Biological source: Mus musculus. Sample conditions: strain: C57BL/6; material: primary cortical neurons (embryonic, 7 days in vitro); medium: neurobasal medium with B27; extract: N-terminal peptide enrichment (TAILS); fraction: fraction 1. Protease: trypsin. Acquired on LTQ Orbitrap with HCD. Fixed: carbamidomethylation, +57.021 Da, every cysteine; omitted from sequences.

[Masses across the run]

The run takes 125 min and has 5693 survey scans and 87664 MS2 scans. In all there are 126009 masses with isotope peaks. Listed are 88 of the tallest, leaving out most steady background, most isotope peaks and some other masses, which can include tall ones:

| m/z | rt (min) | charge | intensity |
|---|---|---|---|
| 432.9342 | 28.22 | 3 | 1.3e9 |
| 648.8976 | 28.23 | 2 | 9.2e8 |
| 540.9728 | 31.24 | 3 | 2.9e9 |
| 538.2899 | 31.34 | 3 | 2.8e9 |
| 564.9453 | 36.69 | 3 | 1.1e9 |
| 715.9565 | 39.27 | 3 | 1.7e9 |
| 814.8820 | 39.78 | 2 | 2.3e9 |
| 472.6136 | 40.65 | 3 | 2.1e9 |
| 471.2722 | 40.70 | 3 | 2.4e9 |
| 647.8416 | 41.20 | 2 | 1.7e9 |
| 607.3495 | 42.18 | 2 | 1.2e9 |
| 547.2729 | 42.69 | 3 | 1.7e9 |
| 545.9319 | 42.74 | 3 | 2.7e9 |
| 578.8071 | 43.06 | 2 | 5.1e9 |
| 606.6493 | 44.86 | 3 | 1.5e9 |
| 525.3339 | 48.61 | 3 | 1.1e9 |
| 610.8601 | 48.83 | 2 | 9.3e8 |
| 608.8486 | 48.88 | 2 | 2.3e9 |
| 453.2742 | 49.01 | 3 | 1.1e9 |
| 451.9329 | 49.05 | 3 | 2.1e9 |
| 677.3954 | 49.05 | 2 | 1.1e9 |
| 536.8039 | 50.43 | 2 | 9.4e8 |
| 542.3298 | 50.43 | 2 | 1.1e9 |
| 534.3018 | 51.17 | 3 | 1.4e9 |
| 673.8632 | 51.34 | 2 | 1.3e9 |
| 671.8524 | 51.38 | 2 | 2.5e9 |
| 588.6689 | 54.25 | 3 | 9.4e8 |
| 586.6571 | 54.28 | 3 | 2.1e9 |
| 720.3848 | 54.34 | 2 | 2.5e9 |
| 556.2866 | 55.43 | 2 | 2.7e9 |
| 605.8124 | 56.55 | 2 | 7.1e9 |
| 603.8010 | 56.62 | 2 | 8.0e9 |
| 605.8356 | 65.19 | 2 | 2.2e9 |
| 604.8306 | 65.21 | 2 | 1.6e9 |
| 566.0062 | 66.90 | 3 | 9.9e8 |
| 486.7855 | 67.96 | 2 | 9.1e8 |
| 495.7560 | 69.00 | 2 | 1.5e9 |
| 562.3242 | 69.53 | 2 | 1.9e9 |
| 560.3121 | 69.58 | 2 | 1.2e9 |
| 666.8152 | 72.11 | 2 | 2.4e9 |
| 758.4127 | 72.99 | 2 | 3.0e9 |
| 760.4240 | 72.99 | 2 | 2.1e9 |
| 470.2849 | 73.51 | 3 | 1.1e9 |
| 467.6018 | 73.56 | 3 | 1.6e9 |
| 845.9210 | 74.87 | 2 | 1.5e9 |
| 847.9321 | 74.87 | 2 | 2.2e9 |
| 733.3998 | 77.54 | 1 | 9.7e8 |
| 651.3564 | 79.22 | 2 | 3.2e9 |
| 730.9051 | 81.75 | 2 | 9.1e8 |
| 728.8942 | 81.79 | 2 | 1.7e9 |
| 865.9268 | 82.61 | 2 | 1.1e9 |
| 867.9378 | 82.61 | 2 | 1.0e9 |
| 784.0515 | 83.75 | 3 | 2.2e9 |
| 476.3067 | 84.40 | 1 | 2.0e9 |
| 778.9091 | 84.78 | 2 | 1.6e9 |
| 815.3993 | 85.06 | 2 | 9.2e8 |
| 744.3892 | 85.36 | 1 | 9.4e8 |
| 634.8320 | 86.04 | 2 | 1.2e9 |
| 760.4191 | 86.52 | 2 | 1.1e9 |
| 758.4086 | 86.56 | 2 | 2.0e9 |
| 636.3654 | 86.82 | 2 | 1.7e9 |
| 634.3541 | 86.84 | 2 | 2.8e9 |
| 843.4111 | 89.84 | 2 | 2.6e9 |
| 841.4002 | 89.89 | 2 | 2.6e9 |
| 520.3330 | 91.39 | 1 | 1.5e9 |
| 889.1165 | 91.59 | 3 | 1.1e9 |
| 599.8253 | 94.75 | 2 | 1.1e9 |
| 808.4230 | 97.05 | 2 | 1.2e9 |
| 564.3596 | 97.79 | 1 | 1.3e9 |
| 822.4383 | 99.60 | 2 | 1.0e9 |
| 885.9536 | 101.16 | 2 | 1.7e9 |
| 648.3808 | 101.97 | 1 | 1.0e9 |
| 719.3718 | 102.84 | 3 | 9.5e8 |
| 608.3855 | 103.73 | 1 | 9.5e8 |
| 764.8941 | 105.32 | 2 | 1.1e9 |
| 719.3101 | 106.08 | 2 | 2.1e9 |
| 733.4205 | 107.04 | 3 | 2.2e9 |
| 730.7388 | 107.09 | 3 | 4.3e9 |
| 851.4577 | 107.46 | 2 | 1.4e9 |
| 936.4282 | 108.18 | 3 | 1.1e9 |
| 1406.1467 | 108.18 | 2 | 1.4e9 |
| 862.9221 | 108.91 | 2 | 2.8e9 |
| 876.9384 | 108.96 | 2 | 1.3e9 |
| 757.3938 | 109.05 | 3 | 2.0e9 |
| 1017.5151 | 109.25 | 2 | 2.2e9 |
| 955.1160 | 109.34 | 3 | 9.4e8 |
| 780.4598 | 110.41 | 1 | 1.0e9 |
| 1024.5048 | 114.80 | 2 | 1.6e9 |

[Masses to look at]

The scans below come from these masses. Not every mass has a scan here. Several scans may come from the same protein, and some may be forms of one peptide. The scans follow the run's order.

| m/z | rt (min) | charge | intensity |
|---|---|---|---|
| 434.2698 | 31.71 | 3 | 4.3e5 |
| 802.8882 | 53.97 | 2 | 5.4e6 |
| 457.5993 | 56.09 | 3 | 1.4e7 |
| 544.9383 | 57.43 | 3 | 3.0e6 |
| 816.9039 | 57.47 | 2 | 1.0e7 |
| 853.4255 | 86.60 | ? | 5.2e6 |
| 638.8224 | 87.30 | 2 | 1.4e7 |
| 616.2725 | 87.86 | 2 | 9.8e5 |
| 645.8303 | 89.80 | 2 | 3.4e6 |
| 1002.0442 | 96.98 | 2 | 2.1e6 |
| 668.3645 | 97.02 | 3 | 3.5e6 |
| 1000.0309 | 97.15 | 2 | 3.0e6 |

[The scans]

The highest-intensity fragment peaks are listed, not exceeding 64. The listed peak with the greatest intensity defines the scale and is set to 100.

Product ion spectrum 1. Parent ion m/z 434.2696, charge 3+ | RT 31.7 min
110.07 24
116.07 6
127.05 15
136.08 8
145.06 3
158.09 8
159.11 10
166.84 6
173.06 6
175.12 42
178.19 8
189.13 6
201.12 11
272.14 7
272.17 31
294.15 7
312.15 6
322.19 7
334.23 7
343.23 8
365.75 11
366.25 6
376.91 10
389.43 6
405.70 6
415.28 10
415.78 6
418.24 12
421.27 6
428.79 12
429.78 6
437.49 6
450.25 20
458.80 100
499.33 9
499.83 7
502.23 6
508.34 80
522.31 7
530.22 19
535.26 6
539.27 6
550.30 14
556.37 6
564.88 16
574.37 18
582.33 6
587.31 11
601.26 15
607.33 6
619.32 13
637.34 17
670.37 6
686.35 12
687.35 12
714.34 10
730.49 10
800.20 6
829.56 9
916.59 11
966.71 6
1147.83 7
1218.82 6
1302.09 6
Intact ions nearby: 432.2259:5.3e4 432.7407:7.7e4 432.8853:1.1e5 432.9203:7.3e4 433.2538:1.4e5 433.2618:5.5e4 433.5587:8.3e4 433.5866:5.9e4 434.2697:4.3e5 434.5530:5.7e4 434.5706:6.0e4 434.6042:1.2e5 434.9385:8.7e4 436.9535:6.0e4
Interpretation: GDLVSVK[Dimethyl]K[Dimethyl]SVGR (0.90)
Marked peaks:
mz,ion
175.12,y1 +R
418.24,y4 +SVG
574.37,y5 +K[Dimethyl]
730.49,y6 +K[Dimethyl]
365.75,y6^2
829.56,y7 +V
415.28,y7^2
916.59,y8 +S
458.80,y8^2
508.34,y9^2 +V
564.88,y10^2 +L
173.06,b2 +GD
158.09,y1-17
499.33,y9-18^2
499.83,y9-17^2
556.37,y10-17^2
145.06,a2

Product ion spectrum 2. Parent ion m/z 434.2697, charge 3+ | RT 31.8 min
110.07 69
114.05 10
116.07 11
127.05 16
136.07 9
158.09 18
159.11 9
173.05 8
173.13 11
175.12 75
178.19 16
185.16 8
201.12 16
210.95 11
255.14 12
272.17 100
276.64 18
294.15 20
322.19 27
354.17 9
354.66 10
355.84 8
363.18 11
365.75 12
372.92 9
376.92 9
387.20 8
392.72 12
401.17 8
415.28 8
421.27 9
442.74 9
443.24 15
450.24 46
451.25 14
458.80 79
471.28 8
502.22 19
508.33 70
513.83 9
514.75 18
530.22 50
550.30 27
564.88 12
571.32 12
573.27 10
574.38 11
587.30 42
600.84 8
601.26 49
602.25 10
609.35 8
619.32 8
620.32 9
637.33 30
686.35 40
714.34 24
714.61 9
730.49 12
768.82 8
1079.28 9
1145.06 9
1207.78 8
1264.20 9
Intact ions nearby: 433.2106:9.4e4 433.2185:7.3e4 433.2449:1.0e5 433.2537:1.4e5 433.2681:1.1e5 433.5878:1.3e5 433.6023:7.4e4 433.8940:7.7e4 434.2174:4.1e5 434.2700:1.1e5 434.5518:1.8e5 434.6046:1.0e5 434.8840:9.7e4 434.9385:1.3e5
Same precursor as scan 1 and at about the same time. The peaks in common include that scan's y1, y5, y6, y6^2, y7^2, y8^2, y9^2 and y10^2.
Interpretation: GDLVSVK[Dimethyl]K[Dimethyl]SVGR (0.90)
Marked peaks:
mz,ion
175.12,y1 +R
574.38,y5
730.49,y6 +K[Dimethyl]
365.75,y6^2
415.28,y7^2 +V
458.80,y8^2 +S
508.33,y9^2 +V
564.88,y10^2 +L
376.92,y10^3
173.05,b2 +GD
571.32,b6
158.09,y1-17

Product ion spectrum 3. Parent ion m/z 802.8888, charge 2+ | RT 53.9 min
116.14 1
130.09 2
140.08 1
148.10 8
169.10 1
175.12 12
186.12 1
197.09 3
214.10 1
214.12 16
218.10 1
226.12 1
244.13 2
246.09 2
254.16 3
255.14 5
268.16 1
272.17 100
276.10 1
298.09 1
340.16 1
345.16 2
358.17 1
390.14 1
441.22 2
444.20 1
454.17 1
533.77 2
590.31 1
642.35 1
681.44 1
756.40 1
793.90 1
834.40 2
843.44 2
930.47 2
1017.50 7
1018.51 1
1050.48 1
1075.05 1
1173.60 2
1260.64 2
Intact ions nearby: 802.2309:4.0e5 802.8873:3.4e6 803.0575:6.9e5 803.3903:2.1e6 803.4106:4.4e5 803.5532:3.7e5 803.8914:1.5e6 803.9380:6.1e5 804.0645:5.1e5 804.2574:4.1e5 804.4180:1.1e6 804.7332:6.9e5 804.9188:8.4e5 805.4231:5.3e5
Interpretation: VNMSGVSSSNGVVDPR (0.99)
Marked peaks:
mz,ion
175.12,y1 +R
272.17,y2 +P
642.35,y6
756.40,y7 +N
843.44,y8 +S
930.47,y9 +S
1017.50,y10 +S
1173.60,y12 +GV
1260.64,y13 +S
214.12,b2 +VN
345.16,b3 +M
254.16,y2-18
255.14,y2-17
197.09,b2-17
186.12,a2
793.90,precursor-18^2
218.10,int. NM-28
226.12,int. SGV-18
244.13,int. SGV
246.09,int. NM
276.10,int. MSG
358.17,int. SNGV
390.14,int. NMSG

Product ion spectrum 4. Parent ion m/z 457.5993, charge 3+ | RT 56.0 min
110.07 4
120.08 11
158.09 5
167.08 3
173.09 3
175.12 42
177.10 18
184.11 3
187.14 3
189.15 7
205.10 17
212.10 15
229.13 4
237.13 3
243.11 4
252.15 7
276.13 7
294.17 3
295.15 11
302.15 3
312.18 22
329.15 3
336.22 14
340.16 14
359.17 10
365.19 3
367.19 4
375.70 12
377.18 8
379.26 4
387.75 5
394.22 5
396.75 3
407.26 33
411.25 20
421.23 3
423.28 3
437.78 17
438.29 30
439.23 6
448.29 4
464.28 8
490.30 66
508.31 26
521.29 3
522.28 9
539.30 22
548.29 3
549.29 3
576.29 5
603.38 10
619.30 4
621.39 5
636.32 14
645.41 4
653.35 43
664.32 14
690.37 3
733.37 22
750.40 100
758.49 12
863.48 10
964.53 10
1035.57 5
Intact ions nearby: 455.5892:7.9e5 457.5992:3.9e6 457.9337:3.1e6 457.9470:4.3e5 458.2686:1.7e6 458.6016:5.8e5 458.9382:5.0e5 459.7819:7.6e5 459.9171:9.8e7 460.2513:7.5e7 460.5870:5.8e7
Interpretation: none found

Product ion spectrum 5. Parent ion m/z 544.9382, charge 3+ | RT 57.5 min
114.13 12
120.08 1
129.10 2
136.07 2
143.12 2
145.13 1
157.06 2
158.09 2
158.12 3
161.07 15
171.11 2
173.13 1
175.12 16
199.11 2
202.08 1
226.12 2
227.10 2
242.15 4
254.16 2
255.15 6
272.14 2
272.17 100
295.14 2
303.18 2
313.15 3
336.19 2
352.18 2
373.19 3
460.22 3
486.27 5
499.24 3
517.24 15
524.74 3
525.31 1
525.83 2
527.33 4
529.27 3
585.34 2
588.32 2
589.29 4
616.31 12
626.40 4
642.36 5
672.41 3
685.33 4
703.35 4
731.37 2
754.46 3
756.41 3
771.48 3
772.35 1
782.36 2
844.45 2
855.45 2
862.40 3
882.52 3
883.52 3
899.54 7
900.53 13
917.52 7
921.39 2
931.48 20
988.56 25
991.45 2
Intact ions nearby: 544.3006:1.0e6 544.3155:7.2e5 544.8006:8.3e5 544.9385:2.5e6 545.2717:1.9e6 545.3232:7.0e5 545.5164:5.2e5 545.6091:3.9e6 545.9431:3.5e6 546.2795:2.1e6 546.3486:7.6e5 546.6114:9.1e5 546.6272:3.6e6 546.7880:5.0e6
Compared with scan 3, this peptide measures about 28.03 Da heavier. The peaks in common include scan 3's y1, y2, y6 and y7. Shifted by that mass: scan 3's b2 to 242.15, b3 to 373.19.
Interpretation: [Dimethyl]-VNMSGVSSSNGVVDPR (0.90)
Marked peaks:
mz,ion
175.12,y1 +R
272.17,y2 +P
486.27,y4 +VD
585.34,y5 +V
642.36,y6 +G
756.41,y7 +N
242.15,b2 +[Dimethyl]-VN
373.19,b3 +M
460.22,b4 +S
517.24,b5 +G
616.31,b6 +V
703.35,b7 +S
991.45,b10 +SSN
158.09,y1-17
254.16,y2-18
255.15,y2-17
499.24,b5-18
685.33,b7-18
588.32,a6
202.08,int. SN

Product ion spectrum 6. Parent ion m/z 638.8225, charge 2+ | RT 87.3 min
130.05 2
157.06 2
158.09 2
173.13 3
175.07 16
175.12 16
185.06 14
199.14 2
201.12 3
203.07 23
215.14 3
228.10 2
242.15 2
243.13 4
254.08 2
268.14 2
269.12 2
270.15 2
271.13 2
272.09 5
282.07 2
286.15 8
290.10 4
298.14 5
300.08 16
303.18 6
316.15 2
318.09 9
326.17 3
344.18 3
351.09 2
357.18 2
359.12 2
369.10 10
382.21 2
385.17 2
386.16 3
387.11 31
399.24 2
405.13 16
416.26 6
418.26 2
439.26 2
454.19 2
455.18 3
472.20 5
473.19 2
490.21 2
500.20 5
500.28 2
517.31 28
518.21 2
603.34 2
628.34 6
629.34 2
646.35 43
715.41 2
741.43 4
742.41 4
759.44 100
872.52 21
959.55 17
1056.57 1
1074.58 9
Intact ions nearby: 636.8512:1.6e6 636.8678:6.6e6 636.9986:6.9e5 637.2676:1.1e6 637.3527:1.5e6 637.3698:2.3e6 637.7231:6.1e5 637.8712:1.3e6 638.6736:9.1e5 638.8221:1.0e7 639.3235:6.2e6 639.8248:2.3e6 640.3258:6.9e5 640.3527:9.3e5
Interpretation: DSDSILETLQR (0.99)
Marked peaks:
mz,ion
175.12,y1 +R
303.18,y2 +Q
416.26,y3 +L
517.31,y4 +T
646.35,y5 +E
759.44,y6 +L
872.52,y7 +I
959.55,y8 +S
1074.58,y9 +D
203.07,b2 +DS
318.09,b3 +D
405.13,b4 +S
518.21,b5 +I
158.09,y1-17
286.15,y2-17
399.24,y3-17
500.28,y4-17
628.34,y5-18
741.43,y6-18
742.41,y6-17
1056.57,y9-18
185.06,b2-18
300.08,b3-18
387.11,b4-18
500.20,b5-18
175.07,a2
290.10,a3
173.13,int. SI-28
201.12,int. SI
215.14,int. TL
242.15,int. LQ
243.13,int. LE
298.14,int. DSI-18
316.15,int. DSI
326.17,int. LET-18
344.18,int. LET

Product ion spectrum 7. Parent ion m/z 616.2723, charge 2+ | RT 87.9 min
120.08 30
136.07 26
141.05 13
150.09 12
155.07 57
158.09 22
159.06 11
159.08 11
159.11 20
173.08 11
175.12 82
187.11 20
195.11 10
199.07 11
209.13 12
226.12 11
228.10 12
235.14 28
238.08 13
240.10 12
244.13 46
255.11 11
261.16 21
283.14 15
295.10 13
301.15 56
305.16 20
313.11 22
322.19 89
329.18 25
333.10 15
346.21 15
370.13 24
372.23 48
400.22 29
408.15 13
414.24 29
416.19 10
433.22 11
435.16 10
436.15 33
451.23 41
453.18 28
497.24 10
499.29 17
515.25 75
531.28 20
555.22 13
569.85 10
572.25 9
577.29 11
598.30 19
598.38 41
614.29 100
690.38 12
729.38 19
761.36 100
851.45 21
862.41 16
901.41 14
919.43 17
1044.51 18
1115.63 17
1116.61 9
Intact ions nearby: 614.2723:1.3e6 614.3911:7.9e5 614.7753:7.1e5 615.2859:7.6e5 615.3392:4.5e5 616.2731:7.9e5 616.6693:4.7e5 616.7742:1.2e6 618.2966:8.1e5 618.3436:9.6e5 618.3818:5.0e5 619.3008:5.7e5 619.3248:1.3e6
Interpretation: [Gln->pyro-Glu]-QSNGTFYEFR (0.99)
Marked peaks:
mz,ion
175.12,y1 +R
322.19,y2 +F
451.23,y3 +E
614.29,y4 +Y
761.36,y5 +F
862.41,y6 +T
919.43,y7 +G
199.07,b2 +[Gln->pyro-Glu]-QS
313.11,b3 +N
370.13,b4 +G
158.09,y1-17
305.16,y2-17
433.22,y3-18
901.41,y7-18
295.10,b3-18
453.18,b5-18
159.08,int. GT
120.08,F immonium
136.07,Y immonium

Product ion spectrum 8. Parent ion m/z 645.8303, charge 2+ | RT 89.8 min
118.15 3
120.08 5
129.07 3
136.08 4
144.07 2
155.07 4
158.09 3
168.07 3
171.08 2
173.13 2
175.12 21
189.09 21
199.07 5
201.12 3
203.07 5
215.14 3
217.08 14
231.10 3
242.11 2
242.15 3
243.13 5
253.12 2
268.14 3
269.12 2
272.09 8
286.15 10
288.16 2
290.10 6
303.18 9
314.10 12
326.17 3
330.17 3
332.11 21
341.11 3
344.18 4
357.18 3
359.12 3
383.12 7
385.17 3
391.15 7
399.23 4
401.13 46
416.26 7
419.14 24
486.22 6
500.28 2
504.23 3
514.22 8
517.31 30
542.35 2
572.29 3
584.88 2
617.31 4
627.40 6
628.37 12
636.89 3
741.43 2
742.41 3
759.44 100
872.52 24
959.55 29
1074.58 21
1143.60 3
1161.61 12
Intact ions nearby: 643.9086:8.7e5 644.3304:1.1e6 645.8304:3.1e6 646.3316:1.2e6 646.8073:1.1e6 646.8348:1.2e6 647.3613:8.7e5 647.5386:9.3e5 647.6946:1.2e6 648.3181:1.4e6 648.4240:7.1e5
Interpretation: none found

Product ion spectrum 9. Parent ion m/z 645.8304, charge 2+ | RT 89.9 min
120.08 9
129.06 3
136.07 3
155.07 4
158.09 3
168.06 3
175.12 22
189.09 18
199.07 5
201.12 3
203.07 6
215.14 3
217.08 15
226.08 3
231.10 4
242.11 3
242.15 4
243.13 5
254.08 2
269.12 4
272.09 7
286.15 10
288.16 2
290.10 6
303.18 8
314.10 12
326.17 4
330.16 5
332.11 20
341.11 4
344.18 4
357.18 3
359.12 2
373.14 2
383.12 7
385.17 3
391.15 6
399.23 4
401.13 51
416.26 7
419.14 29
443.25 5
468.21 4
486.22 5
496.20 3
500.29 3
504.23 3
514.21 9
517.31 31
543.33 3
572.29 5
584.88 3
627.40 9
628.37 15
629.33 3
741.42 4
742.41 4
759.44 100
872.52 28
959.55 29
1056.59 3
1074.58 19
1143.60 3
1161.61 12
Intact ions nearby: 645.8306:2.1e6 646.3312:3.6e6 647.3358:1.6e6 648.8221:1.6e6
Interpretation: none found

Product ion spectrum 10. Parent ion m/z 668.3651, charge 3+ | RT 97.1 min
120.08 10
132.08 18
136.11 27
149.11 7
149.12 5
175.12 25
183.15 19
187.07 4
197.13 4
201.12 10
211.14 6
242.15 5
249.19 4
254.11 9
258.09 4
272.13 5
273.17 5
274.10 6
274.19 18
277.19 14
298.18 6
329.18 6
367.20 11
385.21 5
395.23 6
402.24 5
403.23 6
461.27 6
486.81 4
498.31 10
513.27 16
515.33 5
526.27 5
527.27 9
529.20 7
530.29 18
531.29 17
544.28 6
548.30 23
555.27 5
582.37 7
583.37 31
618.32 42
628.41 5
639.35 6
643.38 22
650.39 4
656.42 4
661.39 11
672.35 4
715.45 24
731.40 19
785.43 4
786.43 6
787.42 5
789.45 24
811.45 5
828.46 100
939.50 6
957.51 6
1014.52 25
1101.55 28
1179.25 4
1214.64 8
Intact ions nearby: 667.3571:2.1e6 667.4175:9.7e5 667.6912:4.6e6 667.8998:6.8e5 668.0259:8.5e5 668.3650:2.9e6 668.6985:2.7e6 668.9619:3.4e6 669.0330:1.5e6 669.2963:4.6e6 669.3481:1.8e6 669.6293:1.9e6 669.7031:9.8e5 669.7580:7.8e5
Interpretation: [Dimethyl:2H(4)]-MLPSSIQISGEPLSGAEVR (0.90)
Marked peaks:
mz,ion
175.12,y1 +R
274.19,y2 +V
403.23,y3 +E
531.29,y5 +GA
618.32,y6 +S
731.40,y7 +L
828.46,y8 +P
1014.52,y10 +GE
1101.55,y11 +S
1214.64,y12 +I
277.19,b2 +[Dimethyl:2H(4)]-ML
461.27,b4 +PS
548.30,b5 +S
661.39,b6 +I
789.45,b7 +Q
939.50,y9-18
530.29,b5-18
643.38,b6-18
136.11,a1
249.19,a2
183.15,int. LP-28
187.07,int. GE
201.12,int. SI
211.14,int. LP
242.15,int. IQ
254.11,int. PSS-18
272.13,int. PSS
274.10,int. SGE
298.18,int. LPS
329.18,int. SIQ
513.27,int. PSSIQ
555.27,int. PLSGAE

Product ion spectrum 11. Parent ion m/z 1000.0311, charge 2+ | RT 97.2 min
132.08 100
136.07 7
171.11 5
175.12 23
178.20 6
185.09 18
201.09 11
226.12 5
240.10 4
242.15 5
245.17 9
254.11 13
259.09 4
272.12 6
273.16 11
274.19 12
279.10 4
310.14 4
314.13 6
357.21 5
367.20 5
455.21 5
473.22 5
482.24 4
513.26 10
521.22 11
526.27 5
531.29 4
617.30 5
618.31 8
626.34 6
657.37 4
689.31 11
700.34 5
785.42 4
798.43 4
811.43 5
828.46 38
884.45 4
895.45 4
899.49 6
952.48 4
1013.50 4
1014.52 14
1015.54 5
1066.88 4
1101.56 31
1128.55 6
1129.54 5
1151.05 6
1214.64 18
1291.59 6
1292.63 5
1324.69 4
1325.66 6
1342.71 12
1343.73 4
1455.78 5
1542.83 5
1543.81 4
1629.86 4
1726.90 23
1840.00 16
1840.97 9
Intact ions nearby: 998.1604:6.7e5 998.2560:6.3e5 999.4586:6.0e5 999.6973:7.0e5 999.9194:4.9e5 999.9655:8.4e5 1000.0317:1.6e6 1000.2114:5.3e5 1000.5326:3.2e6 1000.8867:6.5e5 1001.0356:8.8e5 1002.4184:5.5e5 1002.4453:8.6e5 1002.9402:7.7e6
Relative to scan 10, the neutral mass is about 4.03 Da lighter. Recurring here: that scan's y1, y2, y5, y8, y10, y11 and y12. Shifted by that mass: that scan's b2 to 273.16, b6 to 657.37, b7 to 785.42.
Interpretation: [Dimethyl]-MLPSSIQISGEPLSGAEVR (0.90)
Marked peaks:
mz,ion
175.12,y1 +R
274.19,y2 +V
531.29,y5 +GAE
828.46,y8 +PLS
1014.52,y10 +GE
1101.56,y11 +S
1214.64,y12 +I
1342.71,y13 +Q
1455.78,y14 +I
1542.83,y15 +S
1629.86,y16 +S
1726.90,y17 +P
1840.00,y18 +L
273.16,b2 +[Dimethyl]-ML
657.37,b6
785.42,b7 +Q
811.43,y8-17
1324.69,y13-18
1325.66,y13-17
526.27,b5-18
132.08,a1
245.17,a2
185.09,int. PS
201.09,int. AE
242.15,int. IQ
254.11,int. PSS-18
272.12,int. PSS
513.26,int. PSSIQ

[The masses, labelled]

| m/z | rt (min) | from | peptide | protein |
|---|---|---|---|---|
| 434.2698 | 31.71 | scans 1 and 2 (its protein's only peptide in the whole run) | GDLVSVK[Dimethyl]K[Dimethyl]SVGR | Mrpl9 (rests on one peptide) |
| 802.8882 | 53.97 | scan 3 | VNMSGVSSSNGVVDPR | Ube2v1 |
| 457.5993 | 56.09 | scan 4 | unknown | - |
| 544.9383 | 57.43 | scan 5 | [Dimethyl]-VNMSGVSSSNGVVDPR | Ube2v1 |
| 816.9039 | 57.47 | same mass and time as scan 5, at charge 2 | [Dimethyl]-VNMSGVSSSNGVVDPR | Ube2v1 |
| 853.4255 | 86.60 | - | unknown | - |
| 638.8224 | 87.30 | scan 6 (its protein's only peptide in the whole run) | DSDSILETLQR | Ndufv2 (rests on one peptide) |
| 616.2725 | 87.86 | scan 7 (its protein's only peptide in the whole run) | [Gln->pyro-Glu]-QSNGTFYEFR | Nipsnap3b (rests on one peptide) |
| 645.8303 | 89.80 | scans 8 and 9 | unknown | - |
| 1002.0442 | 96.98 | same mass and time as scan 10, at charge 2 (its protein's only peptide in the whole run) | [Dimethyl:2H(4)]-MLPSSIQISGEPLSGAEVR | Lrrc73 (rests on one peptide) |
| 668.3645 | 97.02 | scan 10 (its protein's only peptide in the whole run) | [Dimethyl:2H(4)]-MLPSSIQISGEPLSGAEVR | Lrrc73 (rests on one peptide) |
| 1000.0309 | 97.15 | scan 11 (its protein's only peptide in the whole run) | [Dimethyl]-MLPSSIQISGEPLSGAEVR | Lrrc73 (rests on one peptide) |